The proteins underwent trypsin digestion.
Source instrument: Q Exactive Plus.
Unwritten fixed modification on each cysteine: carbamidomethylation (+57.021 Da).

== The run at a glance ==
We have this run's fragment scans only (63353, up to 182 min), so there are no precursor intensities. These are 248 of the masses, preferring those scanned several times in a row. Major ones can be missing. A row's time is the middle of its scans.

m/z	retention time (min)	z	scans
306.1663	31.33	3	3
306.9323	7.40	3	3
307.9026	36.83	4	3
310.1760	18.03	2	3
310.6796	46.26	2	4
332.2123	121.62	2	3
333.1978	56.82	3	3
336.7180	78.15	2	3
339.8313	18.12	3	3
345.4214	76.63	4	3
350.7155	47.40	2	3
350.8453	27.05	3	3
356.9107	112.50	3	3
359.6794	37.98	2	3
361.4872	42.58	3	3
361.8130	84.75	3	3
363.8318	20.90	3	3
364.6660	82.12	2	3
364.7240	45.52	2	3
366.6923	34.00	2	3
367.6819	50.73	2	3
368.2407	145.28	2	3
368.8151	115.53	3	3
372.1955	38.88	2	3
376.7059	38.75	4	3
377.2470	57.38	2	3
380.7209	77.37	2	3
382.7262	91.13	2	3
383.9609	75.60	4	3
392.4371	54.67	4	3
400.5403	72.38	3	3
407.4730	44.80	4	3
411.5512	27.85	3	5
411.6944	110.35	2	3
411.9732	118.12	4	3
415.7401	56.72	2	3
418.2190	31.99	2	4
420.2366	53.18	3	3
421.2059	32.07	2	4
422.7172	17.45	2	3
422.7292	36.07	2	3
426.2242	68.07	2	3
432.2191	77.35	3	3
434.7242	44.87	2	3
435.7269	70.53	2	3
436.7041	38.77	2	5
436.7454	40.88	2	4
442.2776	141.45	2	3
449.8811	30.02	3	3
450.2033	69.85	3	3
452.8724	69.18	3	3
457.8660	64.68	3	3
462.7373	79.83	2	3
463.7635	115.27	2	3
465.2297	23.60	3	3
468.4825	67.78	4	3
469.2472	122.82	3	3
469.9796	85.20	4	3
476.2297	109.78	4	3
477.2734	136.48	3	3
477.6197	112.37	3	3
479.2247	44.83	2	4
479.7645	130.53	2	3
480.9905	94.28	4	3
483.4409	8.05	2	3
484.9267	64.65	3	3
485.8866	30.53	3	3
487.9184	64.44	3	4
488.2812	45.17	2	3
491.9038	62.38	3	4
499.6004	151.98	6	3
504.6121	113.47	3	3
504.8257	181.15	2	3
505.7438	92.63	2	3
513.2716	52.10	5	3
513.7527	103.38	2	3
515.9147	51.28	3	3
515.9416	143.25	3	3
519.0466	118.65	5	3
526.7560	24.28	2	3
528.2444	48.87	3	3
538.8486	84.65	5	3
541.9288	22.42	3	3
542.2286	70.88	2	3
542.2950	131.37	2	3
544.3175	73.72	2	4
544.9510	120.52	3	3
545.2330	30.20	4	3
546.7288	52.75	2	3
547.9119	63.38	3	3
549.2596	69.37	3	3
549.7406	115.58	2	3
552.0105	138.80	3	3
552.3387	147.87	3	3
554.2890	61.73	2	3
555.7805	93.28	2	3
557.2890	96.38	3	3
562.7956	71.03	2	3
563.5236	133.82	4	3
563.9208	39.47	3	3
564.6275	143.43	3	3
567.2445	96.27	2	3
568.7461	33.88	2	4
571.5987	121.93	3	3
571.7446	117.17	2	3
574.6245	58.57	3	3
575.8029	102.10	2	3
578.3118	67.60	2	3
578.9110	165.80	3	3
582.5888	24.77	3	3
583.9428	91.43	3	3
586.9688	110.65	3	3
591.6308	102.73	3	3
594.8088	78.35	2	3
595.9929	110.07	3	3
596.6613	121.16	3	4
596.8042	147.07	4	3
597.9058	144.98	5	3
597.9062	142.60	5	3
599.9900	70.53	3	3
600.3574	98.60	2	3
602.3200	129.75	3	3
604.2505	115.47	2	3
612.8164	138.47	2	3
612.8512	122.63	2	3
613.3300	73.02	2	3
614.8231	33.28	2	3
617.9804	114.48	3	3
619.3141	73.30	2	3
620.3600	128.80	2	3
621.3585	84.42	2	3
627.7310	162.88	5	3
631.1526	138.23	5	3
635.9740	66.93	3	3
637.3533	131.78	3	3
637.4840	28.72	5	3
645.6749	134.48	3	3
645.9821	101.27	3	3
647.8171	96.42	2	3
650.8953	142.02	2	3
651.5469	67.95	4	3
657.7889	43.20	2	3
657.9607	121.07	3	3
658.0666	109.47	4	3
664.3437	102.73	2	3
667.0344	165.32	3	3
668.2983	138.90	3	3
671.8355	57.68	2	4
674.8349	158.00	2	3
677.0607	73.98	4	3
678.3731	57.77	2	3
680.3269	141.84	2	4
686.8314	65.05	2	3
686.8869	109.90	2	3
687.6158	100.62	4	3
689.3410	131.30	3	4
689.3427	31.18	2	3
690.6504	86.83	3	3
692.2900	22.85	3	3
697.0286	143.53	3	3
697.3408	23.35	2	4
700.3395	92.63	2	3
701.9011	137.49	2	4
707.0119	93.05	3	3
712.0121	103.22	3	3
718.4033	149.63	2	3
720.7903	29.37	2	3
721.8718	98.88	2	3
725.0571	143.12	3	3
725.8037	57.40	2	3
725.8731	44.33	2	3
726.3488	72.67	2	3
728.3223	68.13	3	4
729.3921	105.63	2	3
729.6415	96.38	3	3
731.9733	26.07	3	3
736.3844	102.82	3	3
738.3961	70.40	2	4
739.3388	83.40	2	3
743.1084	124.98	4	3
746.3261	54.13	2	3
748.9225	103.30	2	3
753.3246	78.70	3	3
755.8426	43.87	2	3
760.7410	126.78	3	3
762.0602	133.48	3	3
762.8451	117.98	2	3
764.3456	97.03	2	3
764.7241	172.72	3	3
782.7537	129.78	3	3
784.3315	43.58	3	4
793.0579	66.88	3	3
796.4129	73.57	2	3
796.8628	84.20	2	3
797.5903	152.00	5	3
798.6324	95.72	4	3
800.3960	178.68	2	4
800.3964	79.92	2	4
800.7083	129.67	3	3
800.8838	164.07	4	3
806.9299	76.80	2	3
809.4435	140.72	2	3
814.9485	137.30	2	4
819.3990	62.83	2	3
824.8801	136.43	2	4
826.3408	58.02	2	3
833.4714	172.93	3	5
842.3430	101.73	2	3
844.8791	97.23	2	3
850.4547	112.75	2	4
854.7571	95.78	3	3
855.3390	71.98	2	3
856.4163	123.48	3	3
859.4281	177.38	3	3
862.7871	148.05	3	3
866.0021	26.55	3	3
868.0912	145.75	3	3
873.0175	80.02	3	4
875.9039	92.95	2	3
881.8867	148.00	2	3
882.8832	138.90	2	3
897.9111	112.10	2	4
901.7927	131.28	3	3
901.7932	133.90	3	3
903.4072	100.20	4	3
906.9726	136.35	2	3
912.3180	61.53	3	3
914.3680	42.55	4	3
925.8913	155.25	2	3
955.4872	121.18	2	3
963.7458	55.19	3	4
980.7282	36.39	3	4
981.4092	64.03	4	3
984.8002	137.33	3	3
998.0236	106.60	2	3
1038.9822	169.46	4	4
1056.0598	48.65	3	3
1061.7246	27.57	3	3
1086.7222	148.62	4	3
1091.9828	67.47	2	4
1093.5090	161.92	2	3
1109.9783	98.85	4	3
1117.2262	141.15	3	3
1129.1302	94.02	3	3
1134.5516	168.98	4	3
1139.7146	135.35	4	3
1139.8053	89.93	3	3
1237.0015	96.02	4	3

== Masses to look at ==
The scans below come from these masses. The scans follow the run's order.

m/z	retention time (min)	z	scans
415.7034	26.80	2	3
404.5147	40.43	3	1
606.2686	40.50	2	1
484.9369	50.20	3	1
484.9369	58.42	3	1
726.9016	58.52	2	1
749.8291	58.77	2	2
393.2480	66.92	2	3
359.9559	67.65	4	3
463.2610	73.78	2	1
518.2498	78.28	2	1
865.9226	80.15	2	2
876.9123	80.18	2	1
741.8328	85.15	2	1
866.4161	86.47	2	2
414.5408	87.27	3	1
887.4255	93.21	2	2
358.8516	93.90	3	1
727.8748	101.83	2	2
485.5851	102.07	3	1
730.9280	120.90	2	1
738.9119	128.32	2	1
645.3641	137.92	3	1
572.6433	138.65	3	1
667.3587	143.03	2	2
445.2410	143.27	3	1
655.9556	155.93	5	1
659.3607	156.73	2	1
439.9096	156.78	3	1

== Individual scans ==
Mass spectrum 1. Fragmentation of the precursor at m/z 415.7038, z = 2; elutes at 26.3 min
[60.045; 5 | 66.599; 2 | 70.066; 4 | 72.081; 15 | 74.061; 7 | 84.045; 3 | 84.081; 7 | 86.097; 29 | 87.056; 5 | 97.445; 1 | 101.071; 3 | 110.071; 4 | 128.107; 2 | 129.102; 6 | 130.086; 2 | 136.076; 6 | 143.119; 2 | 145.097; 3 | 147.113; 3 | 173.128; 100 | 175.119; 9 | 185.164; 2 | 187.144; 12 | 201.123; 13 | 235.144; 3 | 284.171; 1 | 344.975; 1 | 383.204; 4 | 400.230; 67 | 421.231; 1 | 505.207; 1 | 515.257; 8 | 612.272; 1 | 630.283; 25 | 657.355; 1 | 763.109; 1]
Assigned peaks:
173.128	a_2
400.230	y_3
86.097	immonium L/I
630.283	y_5
201.123	b_2
175.119	y_1
515.257	y_4
60.045	a_1
383.204	y_3-NH3
70.066	immonium P
101.071	immonium Q
84.045	immonium Q-NH3
612.272	y_5-H2O
Proposed sequence: SLDDPQR 0.95

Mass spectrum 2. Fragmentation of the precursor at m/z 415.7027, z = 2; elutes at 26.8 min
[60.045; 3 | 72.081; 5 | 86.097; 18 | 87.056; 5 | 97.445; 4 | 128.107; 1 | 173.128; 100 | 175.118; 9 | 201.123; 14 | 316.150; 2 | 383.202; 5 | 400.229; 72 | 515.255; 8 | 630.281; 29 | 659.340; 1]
The same precursor as scan 1. Shared peaks include that scan's b_2, y_1, y_3, y_4 and y_5.
Assigned peaks:
173.128	a_2
400.229	y_3
630.281	y_5
86.097	immonium L/I
201.123	b_2
175.118	y_1
515.255	y_4
383.202	y_3-NH3
60.045	a_1
316.150	b_3
Proposed sequence: SLDDPQR 0.98

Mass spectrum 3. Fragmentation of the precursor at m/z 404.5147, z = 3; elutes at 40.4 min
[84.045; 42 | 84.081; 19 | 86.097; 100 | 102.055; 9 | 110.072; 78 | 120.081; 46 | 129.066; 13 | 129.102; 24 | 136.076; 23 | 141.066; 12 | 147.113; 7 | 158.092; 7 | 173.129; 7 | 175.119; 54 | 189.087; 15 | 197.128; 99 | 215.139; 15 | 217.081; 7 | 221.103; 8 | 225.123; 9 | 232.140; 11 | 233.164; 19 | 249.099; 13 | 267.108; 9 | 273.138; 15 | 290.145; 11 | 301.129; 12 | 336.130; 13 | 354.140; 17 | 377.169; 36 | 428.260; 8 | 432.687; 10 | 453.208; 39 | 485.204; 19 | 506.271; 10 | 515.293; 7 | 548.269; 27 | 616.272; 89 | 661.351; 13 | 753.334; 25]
Assigned peaks:
86.097	immonium L/I
616.272	y_4
110.072	immonium H
175.119	y_1
84.045	immonium E-H2O
453.208	y_3
377.169	y_5++
753.334	y_5
136.076	immonium Y
485.204	y_7++
354.140	internal SEH
215.139	a_2
189.087	internal SE-CO
249.099	internal EH-H2O
336.130	internal SEH-H2O
301.129	internal HY
290.145	y_2
432.687	y_6-H2O++
267.108	internal EH
102.055	a_1
225.123	b_2-H2O
158.092	y_1-NH3
217.081	internal SE
Proposed sequence: ELSEHYYDR 0.99

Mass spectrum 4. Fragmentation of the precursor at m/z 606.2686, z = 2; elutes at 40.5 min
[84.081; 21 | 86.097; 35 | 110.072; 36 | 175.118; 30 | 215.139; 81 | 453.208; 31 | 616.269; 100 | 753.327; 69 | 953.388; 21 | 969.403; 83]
The same neutral mass as scan 3, at another charge and at about the same time. The peaks in common include scan 3's y_1, y_3, y_4 and y_5.
Assigned peaks:
616.269	y_4
969.403	y_7
215.139	a_2
753.327	y_5
110.072	immonium H
86.097	immonium L/I
453.208	y_3
175.118	y_1
Proposed sequence: ELSEHYYDR 0.99

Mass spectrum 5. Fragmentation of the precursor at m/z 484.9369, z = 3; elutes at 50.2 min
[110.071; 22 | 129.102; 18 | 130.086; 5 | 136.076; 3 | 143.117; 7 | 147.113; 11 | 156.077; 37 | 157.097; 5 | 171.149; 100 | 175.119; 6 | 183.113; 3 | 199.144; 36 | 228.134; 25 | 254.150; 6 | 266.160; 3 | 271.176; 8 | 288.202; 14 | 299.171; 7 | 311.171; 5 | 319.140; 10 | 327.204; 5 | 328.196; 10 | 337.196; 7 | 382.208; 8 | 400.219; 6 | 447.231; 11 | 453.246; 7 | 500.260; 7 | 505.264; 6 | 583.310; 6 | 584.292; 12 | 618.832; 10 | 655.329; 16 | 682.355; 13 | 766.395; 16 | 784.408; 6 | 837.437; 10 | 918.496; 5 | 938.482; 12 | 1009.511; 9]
Assigned peaks: none made
Proposed sequence: no reliable match

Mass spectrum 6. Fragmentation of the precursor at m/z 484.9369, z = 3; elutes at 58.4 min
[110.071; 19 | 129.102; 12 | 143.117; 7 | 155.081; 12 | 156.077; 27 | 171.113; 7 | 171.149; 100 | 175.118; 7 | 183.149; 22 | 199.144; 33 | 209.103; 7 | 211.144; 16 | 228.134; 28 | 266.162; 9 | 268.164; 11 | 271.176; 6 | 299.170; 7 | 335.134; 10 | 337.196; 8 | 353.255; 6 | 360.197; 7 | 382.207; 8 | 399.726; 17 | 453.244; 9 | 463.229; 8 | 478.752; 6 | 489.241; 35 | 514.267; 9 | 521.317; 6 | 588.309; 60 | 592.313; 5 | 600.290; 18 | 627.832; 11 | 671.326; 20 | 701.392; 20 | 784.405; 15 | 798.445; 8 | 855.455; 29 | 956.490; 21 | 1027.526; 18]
Assigned peaks:
171.149	a_2
199.144	b_2
855.455	y_7
228.134	internal VAG
956.490	y_8
671.326	y_5
110.071	immonium H
600.290	y_4
1027.526	y_9
784.405	y_6
627.832	y_12++
335.134	y_2
514.267	y_9++
266.162	internal HK
337.196	internal AHK
463.229	y_3
171.113	internal VA
143.117	internal VA-CO
299.170	internal AGVA
209.103	internal AH
478.752	y_8++
592.313	y_11++
Proposed sequence: VVAGVATALAHKYH[Oxidation] 0.40

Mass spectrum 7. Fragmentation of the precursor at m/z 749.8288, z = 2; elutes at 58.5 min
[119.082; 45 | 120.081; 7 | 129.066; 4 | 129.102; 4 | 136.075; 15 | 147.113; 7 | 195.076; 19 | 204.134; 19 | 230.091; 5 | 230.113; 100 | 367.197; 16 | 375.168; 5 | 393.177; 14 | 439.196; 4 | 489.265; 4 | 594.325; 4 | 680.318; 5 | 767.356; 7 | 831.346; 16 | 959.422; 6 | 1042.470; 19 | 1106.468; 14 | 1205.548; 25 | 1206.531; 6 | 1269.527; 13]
Assigned peaks:
230.113	b_2
1205.548	y_10-CH4SO
204.134	y_2
831.346	y_7
367.197	y_3
136.075	immonium Y
393.177	b_3
1106.468	y_9
1269.527	y_10
767.356	y_7-CH4SO
120.081	immonium F
147.113	y_1
959.422	y_8
680.318	y_6-CH4SO
375.168	b_3-H2O
439.196	internal QYF
129.102	y_1-H2O
Proposed sequence: TQYFQSM[Oxidation]TEYGK 0.99

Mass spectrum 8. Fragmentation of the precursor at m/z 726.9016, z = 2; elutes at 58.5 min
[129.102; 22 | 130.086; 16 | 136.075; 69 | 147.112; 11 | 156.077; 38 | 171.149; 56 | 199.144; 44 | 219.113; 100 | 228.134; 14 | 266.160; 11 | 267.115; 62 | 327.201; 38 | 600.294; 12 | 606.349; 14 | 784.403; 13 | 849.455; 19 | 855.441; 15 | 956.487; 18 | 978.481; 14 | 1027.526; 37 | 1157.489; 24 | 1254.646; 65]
Assigned peaks:
136.075	immonium Y
1254.646	y_12
171.149	a_2
199.144	b_2
327.201	b_4
156.077	y_1
1027.526	y_9
956.487	y_8
855.441	y_7
228.134	internal VAG
784.403	y_6
600.294	y_4
Proposed sequence: VVAGVATALAH[Oxidation]KYH 0.70

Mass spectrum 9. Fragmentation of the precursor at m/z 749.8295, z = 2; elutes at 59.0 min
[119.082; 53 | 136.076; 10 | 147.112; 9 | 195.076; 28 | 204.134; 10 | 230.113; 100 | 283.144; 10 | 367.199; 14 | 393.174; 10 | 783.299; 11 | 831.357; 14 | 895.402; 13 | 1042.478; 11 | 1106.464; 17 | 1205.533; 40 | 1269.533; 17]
The same precursor as scan 7. The peaks in common include scan 7's b_2, b_3, y_1, y_2, y_3, y_7, y_9 and y_10.
Assigned peaks:
230.113	b_2
1269.533	y_10
1106.464	y_9
831.357	y_7
367.199	y_3
1042.478	y_9-CH4SO
393.174	b_3
204.134	y_2
136.076	immonium Y
147.112	y_1
Proposed sequence: TQYFQSM[Oxidation]TEYGK 0.99

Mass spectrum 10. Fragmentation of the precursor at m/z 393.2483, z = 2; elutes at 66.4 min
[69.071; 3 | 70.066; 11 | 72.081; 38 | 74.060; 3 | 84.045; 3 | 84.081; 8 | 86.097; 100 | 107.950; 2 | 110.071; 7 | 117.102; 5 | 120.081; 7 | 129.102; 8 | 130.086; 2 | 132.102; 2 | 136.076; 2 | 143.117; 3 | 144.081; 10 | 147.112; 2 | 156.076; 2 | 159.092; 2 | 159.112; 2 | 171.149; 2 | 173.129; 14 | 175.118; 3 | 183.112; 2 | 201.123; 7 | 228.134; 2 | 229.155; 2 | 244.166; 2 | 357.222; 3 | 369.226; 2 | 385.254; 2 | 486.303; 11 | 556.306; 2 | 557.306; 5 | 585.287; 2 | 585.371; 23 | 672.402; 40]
Assigned peaks:
86.097	immonium L/I
672.402	y_6
72.081	immonium V
585.371	y_5
173.129	a_2
70.066	immonium P
486.303	y_4
201.123	b_2
357.222	internal VTR
74.060	immonium T
229.155	y_2
183.112	b_2-H2O
385.254	y_3
132.102	y_1
Proposed sequence: ISVTRPL 0.99

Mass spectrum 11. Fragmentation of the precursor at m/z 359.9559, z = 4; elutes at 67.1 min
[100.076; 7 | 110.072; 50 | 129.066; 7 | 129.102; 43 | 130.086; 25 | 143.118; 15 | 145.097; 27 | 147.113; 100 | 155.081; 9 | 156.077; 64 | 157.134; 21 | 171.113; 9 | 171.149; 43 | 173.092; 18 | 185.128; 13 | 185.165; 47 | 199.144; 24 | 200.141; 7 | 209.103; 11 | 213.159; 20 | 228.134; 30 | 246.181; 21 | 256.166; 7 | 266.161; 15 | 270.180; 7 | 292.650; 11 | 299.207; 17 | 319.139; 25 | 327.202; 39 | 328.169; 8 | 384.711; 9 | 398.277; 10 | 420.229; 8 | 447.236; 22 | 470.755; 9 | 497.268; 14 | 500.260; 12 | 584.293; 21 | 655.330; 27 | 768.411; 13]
Assigned peaks:
156.077	y_1
110.072	immonium H
171.149	a_2
327.202	b_4
228.134	internal VAG
145.097	internal AT-CO
655.330	y_5
319.139	y_2
199.144	b_2
447.236	y_3
584.293	y_4
157.134	internal AL-CO
173.092	internal AT
299.207	a_4
266.161	internal HK
143.118	internal VA-CO
497.268	y_9-H2O++
768.411	y_6
185.128	internal AL
500.260	internal AHKY
209.103	internal AH
292.650	y_4++
470.755	y_8++
155.081	internal AT-H2O
384.711	y_6++
171.113	internal VA
420.229	y_7++
328.169	y_5++
256.166	internal ALA
129.066	internal AG
270.180	b_3
Proposed sequence: VVAGVATALAHKYH 0.99

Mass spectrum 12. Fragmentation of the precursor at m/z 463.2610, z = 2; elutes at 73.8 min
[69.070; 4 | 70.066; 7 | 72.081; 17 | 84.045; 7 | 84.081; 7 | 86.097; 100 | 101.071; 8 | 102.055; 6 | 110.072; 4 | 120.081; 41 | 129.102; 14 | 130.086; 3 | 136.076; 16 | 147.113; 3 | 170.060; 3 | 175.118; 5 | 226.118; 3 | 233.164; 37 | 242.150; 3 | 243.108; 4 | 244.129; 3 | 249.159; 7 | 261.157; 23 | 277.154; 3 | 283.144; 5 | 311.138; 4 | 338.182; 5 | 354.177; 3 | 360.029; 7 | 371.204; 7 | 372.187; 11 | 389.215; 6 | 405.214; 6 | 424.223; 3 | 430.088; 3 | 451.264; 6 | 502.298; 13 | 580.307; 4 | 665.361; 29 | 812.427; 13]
Assigned peaks:
86.097	immonium L/I
120.081	immonium F
233.164	a_2
665.361	b_5
261.157	b_2
136.076	immonium Y
129.102	y_1-H2O
502.298	y_4
812.427	y_6
372.187	y_3-NH3
101.071	immonium Q
84.045	immonium Q-NH3
371.204	y_3-H2O
84.081	immonium K-NH3
249.159	internal YL-CO
405.214	internal YLQ
389.215	y_3
283.144	internal FY-CO
311.138	internal FY
243.108	internal QN
277.154	internal YL
130.086	y_1-NH3
242.150	internal LQ
147.113	y_1
244.129	y_2-NH3
424.223	b_3
Proposed sequence: LFYLQNK 0.50; IFYLQNK 0.50

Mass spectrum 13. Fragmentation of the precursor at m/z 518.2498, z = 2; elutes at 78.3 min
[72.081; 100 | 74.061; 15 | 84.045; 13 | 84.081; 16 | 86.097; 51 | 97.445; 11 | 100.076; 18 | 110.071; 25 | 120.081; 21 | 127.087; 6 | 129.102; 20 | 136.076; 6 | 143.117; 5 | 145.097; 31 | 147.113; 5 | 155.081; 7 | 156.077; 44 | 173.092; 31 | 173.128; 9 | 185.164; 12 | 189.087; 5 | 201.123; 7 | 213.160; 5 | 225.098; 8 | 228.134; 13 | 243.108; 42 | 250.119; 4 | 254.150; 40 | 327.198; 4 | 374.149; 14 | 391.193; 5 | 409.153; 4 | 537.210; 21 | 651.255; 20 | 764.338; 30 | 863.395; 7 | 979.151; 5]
Assigned peaks:
72.081	immonium V
86.097	immonium L/I
156.077	y_1
243.108	y_2
254.150	b_3-H2O
145.097	a_2
173.092	b_2
764.338	y_6
110.071	immonium H
537.210	y_4
651.255	y_5
74.061	immonium T
374.149	y_3
228.134	internal LN
185.164	internal VL-CO
173.128	internal TV-CO
225.098	y_2-H2O
155.081	b_2-H2O
201.123	internal TV
136.076	immonium Y
213.160	internal VL
409.153	internal NYM
Proposed sequence: ATVLNYMSH 0.99

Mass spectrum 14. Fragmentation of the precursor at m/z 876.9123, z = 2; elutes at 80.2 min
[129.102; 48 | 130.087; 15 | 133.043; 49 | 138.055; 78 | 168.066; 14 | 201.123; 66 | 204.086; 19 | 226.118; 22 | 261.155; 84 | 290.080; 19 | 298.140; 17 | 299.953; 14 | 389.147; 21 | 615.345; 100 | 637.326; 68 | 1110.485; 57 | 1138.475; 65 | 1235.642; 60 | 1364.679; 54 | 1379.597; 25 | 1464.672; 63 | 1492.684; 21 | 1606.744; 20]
Assigned peaks:
615.345	y_6
261.155	y_2
201.123	a_2
1138.475	b_10
1464.672	a_14
1110.485	a_10
1364.679	y_13
133.043	immonium C(cam)
129.102	y_1-H2O
1379.597	b_13
389.147	b_3
1492.684	b_14
1606.744	b_15
130.087	y_1-NH3
Proposed sequence: DICEGQVNSLPGSINK + a sodium ion in place of a proton (+21.982 Da) (site open) 0.40

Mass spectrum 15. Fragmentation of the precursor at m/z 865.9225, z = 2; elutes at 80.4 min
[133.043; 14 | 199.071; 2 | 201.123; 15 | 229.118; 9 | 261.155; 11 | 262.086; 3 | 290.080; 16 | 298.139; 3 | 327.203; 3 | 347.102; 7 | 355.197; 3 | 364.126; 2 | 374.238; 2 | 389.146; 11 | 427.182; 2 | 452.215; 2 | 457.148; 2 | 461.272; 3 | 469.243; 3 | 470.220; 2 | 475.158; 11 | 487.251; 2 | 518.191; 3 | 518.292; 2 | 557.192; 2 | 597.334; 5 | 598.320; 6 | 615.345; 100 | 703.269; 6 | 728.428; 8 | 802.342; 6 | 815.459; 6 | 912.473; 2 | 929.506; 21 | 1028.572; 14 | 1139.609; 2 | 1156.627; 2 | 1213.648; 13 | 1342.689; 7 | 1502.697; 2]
Assigned peaks:
615.345	y_6
929.506	y_9
290.080	internal CE
201.123	a_2
1028.572	y_10
133.043	immonium C(cam)
1213.648	y_12
261.155	y_2
389.146	b_3
475.158	internal CEGQ
229.118	b_2
728.428	y_7
347.102	internal CEG
1342.689	y_13
815.459	y_8
598.320	y_6-NH3
802.342	b_7
703.269	b_6
597.334	y_6-H2O
262.086	internal CE-CO
461.272	y_4
518.191	b_4
355.197	internal SLPG
469.243	internal PGSIN
1156.627	y_11
374.238	y_3
1139.609	y_11-NH3
518.292	y_5
912.473	y_9-NH3
Proposed sequence: DICEGQVNSLPGSINK 0.99

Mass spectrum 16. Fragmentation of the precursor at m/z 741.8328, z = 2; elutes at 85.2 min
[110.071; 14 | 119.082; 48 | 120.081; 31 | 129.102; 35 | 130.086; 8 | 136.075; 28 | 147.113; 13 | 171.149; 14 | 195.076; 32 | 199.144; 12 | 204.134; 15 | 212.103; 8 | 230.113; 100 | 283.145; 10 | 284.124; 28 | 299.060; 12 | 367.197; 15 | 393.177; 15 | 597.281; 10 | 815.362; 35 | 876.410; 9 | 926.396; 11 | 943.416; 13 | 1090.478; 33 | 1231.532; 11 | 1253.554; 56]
Compared with scan 7, this peptide measures about 15.99 Da lighter. Recurring here: scan 7's b_2, b_3, y_1, y_2 and y_3. Moved by the same mass: that scan's y_7 to 815.362, y_8 to 943.416, y_9 to 1090.478, y_10 to 1253.554.
Assigned peaks:
230.113	b_2
1253.554	y_10
815.362	y_7
129.102	y_1-H2O
1090.478	y_9
120.081	immonium F
136.075	immonium Y
393.177	b_3
204.134	y_2
367.197	y_3
943.416	y_8
147.113	y_1
926.396	y_8-NH3
597.281	y_5
212.103	b_2-H2O
130.086	y_1-NH3
Proposed sequence: TQYFQSMTEYGK 0.99

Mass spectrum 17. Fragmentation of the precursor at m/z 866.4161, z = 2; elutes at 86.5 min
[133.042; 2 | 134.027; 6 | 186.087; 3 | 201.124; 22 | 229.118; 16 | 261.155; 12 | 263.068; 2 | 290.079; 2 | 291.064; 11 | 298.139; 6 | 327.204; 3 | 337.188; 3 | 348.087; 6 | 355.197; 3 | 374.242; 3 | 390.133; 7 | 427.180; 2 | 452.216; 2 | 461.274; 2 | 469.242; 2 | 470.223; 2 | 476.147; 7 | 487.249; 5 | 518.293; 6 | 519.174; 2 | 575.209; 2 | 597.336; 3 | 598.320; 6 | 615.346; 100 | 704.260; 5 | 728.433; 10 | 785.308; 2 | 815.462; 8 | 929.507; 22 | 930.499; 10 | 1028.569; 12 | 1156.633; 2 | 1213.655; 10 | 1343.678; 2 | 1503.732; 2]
Assigned peaks: none made
Proposed sequence: not identified

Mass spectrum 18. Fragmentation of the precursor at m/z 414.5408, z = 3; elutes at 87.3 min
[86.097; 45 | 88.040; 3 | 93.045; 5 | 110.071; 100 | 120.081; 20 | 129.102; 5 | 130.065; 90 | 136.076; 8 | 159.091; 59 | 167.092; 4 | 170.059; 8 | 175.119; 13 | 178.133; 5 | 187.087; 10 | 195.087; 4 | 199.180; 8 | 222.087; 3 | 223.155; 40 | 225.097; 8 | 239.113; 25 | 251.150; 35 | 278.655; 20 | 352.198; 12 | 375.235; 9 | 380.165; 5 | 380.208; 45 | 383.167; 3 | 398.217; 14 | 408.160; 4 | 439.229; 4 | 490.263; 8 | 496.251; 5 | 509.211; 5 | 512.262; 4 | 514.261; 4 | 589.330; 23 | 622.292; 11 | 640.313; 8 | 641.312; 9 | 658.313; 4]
Assigned peaks:
110.071	immonium H
159.091	immonium W
380.208	b_3-H2O
86.097	immonium L/I
223.155	a_2
251.150	b_2
239.113	internal HT
120.081	immonium F
398.217	b_3
352.198	y_3-H2O
641.312	b_5
225.097	internal SH
496.251	y_5-H2O
514.261	y_5
658.313	y_7
439.229	y_4-H2O
383.167	internal GSHT
Proposed sequence: HIFWGSGSHTL 0.99

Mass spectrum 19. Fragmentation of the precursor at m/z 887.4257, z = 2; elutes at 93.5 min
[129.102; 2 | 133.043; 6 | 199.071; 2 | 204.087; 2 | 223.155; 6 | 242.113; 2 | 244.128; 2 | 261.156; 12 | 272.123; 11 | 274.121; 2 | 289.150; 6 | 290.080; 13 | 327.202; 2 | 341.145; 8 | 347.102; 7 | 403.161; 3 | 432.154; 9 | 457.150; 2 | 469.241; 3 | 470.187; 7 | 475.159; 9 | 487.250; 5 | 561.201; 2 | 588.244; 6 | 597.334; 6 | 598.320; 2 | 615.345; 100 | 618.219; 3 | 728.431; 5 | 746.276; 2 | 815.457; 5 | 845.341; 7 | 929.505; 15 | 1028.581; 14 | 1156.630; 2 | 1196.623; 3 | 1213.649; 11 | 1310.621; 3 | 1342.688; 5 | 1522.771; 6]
Against scan 15, the neutral mass is about 43.01 Da heavier. The peaks in common include that scan's y_6, y_7, y_8, y_9, y_10, y_11, y_12 and y_13. Moved by the same mass: scan 15's b_2 to 272.123, b_3 to 432.154, b_4 to 561.201, b_6 to 746.276, b_7 to 845.341.
Assigned peaks:
615.345	y_6
929.505	y_9
1028.581	y_10
290.080	internal CE
261.156	y_2
272.123	b_2
1213.649	y_12
475.159	internal CEGQ
432.154	b_3
845.341	b_7
347.102	internal CEG
597.334	y_6-H2O
133.043	immonium C(cam)
728.431	y_7
815.457	y_8
1342.688	y_13
403.161	internal ICE
469.241	internal PGSIN
618.219	b_5
1196.623	y_12-NH3
274.121	internal IC
244.128	a_2
1156.630	y_11
561.201	b_4
242.113	internal PGS
598.320	y_6-NH3
129.102	y_1-H2O
746.276	b_6
Proposed sequence: [Carbamyl]-DICEGQVNSLPGSINK 0.85

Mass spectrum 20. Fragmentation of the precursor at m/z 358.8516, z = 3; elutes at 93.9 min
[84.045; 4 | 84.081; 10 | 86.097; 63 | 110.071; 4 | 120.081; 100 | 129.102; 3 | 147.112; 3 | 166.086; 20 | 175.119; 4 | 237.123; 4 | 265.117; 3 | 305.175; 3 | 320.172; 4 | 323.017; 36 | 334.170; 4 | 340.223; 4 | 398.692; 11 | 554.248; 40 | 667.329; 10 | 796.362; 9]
Assigned peaks:
120.081	immonium F
86.097	immonium L/I
554.248	b_4
166.086	y_1
398.692	b_6++
667.329	b_5
796.362	b_6
110.071	immonium H
334.170	b_5++
84.045	immonium E-H2O
Proposed sequence: MREHLELF 0.95

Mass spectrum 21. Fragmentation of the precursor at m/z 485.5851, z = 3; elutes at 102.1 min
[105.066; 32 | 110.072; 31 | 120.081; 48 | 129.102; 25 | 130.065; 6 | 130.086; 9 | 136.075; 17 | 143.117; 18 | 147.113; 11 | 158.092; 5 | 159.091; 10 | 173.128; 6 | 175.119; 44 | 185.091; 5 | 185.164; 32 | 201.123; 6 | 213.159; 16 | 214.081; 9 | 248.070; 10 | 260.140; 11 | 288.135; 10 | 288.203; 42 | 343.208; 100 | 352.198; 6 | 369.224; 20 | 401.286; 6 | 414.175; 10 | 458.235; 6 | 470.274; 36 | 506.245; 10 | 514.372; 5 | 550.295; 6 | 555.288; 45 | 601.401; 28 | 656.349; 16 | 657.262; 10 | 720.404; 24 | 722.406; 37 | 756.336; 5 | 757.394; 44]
Assigned peaks:
343.208	y_3
555.288	y_5
175.119	y_1
143.117	a_2
657.262	b_7-NH3
458.235	y_4
158.092	y_1-NH3
Proposed sequence: GLSNACALLPDPAR 0.90
Probable co-eluting peptide: RHPDYSVSLLLR [z=3] - y_2 288.203, y_3 401.286, b_4 506.245, y_4 514.372, y_5 601.401

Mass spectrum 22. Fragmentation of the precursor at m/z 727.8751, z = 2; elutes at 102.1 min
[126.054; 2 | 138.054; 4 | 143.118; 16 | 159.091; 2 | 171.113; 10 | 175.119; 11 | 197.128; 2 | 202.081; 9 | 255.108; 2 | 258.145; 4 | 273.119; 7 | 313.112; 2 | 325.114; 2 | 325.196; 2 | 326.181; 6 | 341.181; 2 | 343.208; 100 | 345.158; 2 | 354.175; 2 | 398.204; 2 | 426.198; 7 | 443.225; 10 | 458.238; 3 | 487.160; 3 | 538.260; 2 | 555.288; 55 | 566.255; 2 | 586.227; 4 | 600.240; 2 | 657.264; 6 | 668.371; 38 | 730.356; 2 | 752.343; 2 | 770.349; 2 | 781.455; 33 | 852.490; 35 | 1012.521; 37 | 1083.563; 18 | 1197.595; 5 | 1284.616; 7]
Same neutral mass as scan 21, in a different charge state and at about the same time. Shared peaks include that scan's y_1, y_3, y_4 and y_5.
Assigned peaks:
343.208	y_3
555.288	y_5
668.371	y_6
1012.521	y_9
852.490	y_8
781.455	y_7
1083.563	y_10
143.118	a_2
175.119	y_1
443.225	b_5
171.113	b_2
202.081	internal SN
426.198	b_5-NH3
273.119	internal SNA
657.264	b_7-NH3
326.181	y_3-NH3
1197.595	y_11
586.227	b_6-NH3
258.145	b_3
458.238	y_4
345.158	internal CAL
538.260	y_5-NH3
770.349	b_8-NH3
325.196	y_3-H2O
354.175	b_4-H2O
255.108	internal SNA-H2O
Proposed sequence: GLSNACALLPDPAR 0.99

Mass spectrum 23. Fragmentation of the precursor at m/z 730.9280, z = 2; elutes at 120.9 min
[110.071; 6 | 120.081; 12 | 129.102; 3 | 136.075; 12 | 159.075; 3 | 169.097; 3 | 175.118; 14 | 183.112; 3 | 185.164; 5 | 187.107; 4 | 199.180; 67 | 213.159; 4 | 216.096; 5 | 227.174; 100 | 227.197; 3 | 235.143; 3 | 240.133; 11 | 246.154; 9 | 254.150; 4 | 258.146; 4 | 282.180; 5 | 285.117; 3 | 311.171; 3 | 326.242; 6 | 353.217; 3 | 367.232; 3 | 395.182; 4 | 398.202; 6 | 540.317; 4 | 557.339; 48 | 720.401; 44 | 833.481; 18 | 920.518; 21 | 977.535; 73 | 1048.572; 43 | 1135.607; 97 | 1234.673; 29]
Assigned peaks:
227.174	b_2
1135.607	y_11
977.535	y_9
199.180	a_2
557.339	y_5
720.401	y_6
1048.572	y_10
1234.673	y_12
920.518	y_8
833.481	y_7
175.118	y_1
136.075	immonium Y
240.133	internal VSA-H2O
246.154	y_2
326.242	b_3
185.164	internal LV-CO
216.096	internal SAG
187.107	internal VS
213.159	internal LV
258.146	internal VSA
159.075	internal SA
169.097	internal VS-H2O
Proposed sequence: LLVSAGSLYPTIAR 0.99

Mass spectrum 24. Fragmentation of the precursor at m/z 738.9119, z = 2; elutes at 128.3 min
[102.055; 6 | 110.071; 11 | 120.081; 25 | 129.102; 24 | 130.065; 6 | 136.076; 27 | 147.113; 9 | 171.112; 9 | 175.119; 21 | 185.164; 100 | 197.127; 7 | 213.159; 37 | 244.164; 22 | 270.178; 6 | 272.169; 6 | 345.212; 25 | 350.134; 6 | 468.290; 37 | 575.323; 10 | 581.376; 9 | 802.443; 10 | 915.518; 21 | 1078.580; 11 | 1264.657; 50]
Assigned peaks:
185.164	a_2
1264.657	y_11
213.159	b_2
136.076	immonium Y
345.212	y_3
129.102	y_1-H2O
244.164	y_2
915.518	y_8
1078.580	y_9
802.443	y_7
575.323	y_5
147.113	y_1
270.178	b_3
102.055	immonium E
350.134	internal GEY
Proposed sequence: LVGEYLNIMVTPK 0.99

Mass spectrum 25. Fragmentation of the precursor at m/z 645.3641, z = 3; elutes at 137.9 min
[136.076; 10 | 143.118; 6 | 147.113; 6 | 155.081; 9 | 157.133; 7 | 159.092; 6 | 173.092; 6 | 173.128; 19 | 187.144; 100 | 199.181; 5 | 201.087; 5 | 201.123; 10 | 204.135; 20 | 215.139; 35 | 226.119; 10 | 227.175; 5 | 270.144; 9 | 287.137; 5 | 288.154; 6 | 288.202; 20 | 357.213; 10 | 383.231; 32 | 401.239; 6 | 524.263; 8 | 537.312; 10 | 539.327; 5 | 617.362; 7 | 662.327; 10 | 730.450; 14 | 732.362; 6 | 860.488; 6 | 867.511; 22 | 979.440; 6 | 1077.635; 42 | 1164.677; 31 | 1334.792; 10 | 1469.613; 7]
Assigned peaks:
187.144	a_2
1077.635	y_9
215.139	b_2
1164.677	y_10
867.511	y_7
288.202	y_2
173.128	internal LS-CO
730.450	y_6
201.123	internal LS
357.213	y_6-NH3++
1334.792	y_12
617.362	y_5
860.488	y_16++
173.092	internal AE-CO
539.327	y_9++
201.087	internal AE
Proposed sequence: TLAENAGLSPLHIVTELR 0.90

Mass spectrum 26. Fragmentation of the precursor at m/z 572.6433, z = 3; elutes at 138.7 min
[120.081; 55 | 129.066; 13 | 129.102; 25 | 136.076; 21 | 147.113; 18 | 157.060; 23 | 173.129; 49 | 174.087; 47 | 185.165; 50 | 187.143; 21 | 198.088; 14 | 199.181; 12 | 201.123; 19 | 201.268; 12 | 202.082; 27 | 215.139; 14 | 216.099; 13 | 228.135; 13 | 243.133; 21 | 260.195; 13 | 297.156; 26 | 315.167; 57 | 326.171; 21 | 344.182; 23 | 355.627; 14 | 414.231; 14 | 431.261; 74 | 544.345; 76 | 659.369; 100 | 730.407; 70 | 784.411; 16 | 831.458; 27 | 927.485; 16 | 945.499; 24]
Assigned peaks:
659.369	y_6
544.345	y_5
431.261	y_4
730.407	y_7
315.167	b_3
173.129	internal SI-CO
174.087	a_2
202.082	b_2
831.458	y_8
297.156	b_3-H2O
129.102	y_1-H2O
945.499	y_9
344.182	internal LET
243.133	internal LE
326.171	internal LET-H2O
187.143	internal TL-CO
201.123	internal SI
147.113	y_1
927.485	y_9-H2O
215.139	internal TL
414.231	y_4-NH3
198.088	internal NT-H2O
216.099	internal NT
260.195	y_2
228.135	internal LN
Proposed sequence: NSILETLNTADLGNLK 0.99

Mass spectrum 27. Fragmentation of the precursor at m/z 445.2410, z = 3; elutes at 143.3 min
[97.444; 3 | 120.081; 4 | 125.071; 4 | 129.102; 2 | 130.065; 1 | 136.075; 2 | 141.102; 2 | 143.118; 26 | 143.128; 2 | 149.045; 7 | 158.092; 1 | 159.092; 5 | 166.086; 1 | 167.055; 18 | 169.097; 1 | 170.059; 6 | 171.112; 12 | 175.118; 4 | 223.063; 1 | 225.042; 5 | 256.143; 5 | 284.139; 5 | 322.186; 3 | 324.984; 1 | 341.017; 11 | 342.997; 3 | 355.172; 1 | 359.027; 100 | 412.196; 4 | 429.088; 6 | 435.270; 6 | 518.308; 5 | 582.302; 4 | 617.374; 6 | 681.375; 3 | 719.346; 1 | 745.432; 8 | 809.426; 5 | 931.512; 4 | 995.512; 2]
Assigned peaks:
143.118	a_2
171.112	b_2
745.432	y_6-CH4SO
435.270	y_3
617.374	y_5-CH4SO
518.308	y_4-CH4SO
159.092	immonium W
809.426	y_6
175.118	y_1
931.512	y_7-CH4SO
120.081	immonium F
412.196	internal PWQ
582.302	y_4
322.186	y_2
681.375	y_5
995.512	y_7
158.092	y_1-NH3
Proposed sequence: GIAPWQVM[Oxidation]LFR 0.99

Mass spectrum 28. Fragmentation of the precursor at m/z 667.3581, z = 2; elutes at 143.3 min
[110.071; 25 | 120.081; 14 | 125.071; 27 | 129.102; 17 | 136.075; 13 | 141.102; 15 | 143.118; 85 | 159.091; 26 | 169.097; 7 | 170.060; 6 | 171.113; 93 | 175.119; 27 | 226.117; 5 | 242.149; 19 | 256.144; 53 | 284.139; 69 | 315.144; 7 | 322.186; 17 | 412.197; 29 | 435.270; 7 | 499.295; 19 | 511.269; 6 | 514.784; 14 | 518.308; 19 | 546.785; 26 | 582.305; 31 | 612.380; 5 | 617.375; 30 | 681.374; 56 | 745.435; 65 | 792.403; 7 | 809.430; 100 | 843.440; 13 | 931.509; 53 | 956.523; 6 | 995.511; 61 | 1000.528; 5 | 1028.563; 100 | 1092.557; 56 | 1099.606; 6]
Same neutral mass as scan 27, at another charge and at about the same time. Shared peaks include that scan's b_2, y_1, y_2, y_3, y_4, y_5, y_6 and y_7.
Assigned peaks:
809.430	y_6
1028.563	y_8-CH4SO
171.113	b_2
143.118	a_2
284.139	internal PW
745.435	y_6-CH4SO
995.511	y_7
681.374	y_5
1092.557	y_8
256.144	internal PW-CO
931.509	y_7-CH4SO
582.305	y_4
617.375	y_5-CH4SO
412.197	internal PWQ
175.119	y_1
159.091	immonium W
546.785	y_8++
242.149	b_3
518.308	y_4-CH4SO
322.186	y_2
141.102	internal AP-CO
120.081	immonium F
514.784	y_8-CH4SO++
792.403	y_6-NH3
315.144	internal WQ
435.270	y_3
169.097	internal AP
1099.606	y_9-CH4SO
Proposed sequence: GIAPWQVM[Oxidation]LFR 0.99

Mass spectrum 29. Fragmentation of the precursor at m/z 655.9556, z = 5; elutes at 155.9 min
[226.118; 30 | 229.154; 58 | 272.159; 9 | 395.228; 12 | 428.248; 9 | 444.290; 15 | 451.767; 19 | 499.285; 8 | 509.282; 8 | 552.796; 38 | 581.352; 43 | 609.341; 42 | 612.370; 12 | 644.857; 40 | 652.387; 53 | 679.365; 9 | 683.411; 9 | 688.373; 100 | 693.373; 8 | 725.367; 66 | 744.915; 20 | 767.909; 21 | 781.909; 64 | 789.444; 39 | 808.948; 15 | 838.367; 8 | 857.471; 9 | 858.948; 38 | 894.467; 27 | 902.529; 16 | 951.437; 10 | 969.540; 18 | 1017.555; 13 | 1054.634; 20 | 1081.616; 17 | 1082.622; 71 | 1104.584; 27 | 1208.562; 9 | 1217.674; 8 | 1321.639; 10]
Assigned peaks:
688.373	y_12++
725.367	b_15++
781.909	b_16++
652.387	y_5
581.352	y_4
609.341	y_10++
644.857	y_11++
789.444	y_6
552.796	y_9++
858.948	b_18++
226.118	internal PGA
894.467	b_19++
1104.584	y_9
744.915	y_13++
451.767	y_7++
969.540	b_11
902.529	y_7
444.290	y_3
808.948	y_15++
1017.555	y_8
395.228	y_6++
612.370	b_6
679.365	y_12-H2O++
683.411	b_7
857.471	y_16++
272.159	internal LAS
428.248	b_4
509.282	y_8++
1217.674	y_10
499.285	b_5
Proposed sequence: KIADALASAAGHLDDLPGALSALSDLHAHK[Formyl]LR 0.90

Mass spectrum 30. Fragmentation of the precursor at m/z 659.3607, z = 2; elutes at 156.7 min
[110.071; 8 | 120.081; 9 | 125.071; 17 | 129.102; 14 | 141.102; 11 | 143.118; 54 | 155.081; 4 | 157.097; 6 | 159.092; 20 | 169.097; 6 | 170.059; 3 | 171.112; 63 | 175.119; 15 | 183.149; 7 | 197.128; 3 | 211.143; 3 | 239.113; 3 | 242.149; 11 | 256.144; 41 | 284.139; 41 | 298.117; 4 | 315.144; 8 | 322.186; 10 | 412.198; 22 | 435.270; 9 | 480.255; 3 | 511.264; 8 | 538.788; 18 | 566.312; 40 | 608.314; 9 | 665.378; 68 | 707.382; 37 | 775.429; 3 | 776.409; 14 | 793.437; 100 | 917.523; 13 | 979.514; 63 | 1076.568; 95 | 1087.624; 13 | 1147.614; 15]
Compared with scan 27, the neutral mass is about 15.99 Da lighter. Recurring here: scan 27's b_2, y_1, y_2 and y_3. Moved by the same mass: scan 27's y_4 to 566.312, y_5 to 665.378, y_6 to 793.437, y_7 to 979.514.
Assigned peaks:
793.437	y_6
1076.568	y_8
665.378	y_5
979.514	y_7
171.112	b_2
143.118	a_2
284.139	internal PW
256.144	internal PW-CO
566.312	y_4
412.198	internal PWQ
159.092	immonium W
538.788	y_8++
1147.614	y_9
175.119	y_1
776.409	y_6-NH3
242.149	b_3
141.102	internal AP-CO
322.186	y_2
435.270	y_3
120.081	immonium F
315.144	internal WQ
511.264	internal PWQV
169.097	internal AP
Proposed sequence: GIAPWQVMLFR 0.99

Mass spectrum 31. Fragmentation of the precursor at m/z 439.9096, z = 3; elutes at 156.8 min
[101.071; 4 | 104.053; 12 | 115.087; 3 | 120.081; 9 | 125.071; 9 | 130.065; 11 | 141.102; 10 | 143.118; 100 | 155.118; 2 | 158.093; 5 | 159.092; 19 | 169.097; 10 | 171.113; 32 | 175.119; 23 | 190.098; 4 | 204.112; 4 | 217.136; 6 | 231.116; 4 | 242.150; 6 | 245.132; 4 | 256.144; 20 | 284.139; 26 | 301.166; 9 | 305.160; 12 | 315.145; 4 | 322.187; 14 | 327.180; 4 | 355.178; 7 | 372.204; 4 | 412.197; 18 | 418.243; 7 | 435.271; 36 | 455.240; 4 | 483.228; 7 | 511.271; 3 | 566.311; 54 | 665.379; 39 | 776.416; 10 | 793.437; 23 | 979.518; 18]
Same neutral mass as scan 30, in a different charge state and at about the same time. The peaks in common include scan 30's b_3, y_1, y_2, y_3, y_4, y_5, y_6 and y_7.
Assigned peaks:
143.118	a_2
566.311	y_4
665.379	y_5
435.271	y_3
171.113	b_2
284.139	internal PW
175.119	y_1
793.437	y_6
256.144	internal PW-CO
159.092	immonium W
412.197	internal PWQ
979.518	y_7
322.187	y_2
104.053	immonium M
305.160	y_2-NH3
141.102	internal AP-CO
169.097	internal AP
776.416	y_6-NH3
120.081	immonium F
418.243	y_3-NH3
355.178	internal APW
217.136	internal ML-CO
242.150	b_3
158.093	y_1-NH3
231.116	internal VM
101.071	immonium Q
315.145	internal WQ
245.132	internal ML
Proposed sequence: GIAPWQVMLFR 0.99

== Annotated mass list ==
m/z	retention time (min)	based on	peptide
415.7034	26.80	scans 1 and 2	SLDDPQR
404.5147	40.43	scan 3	ELSEHYYDR
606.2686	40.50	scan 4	ELSEHYYDR
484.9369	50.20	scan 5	no label
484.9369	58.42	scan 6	VVAGVATALAHKYH[Oxidation] (only a guess)
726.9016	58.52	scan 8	VVAGVATALAH[Oxidation]KYH (uncertain)
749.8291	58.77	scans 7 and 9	TQYFQSM[Oxidation]TEYGK
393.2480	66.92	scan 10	ISVTRPL
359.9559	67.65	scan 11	VVAGVATALAHKYH
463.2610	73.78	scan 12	LFYLQNK (I or L uncertain)
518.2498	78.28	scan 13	ATVLNYMSH
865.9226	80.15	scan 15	DICEGQVNSLPGSINK
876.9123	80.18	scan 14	DICEGQVNSLPGSINK and a sodium ion in place of a proton (+21.982 Da), position not fixed by the fragments (only a guess)
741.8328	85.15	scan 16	TQYFQSMTEYGK
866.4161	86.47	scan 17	no label
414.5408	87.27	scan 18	HIFWGSGSHTL
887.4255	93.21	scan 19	[Carbamyl]-DICEGQVNSLPGSINK
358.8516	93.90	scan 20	MREHLELF
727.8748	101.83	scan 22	GLSNACALLPDPAR
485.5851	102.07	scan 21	GLSNACALLPDPAR
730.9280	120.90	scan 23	LLVSAGSLYPTIAR
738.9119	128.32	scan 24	LVGEYLNIMVTPK
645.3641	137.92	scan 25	TLAENAGLSPLHIVTELR
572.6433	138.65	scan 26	NSILETLNTADLGNLK
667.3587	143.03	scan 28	GIAPWQVM[Oxidation]LFR
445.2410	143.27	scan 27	GIAPWQVM[Oxidation]LFR
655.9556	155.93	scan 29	KIADALASAAGHLDDLPGALSALSDLHAHK[Formyl]LR
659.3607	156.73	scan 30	GIAPWQVMLFR
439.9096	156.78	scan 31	GIAPWQVMLFR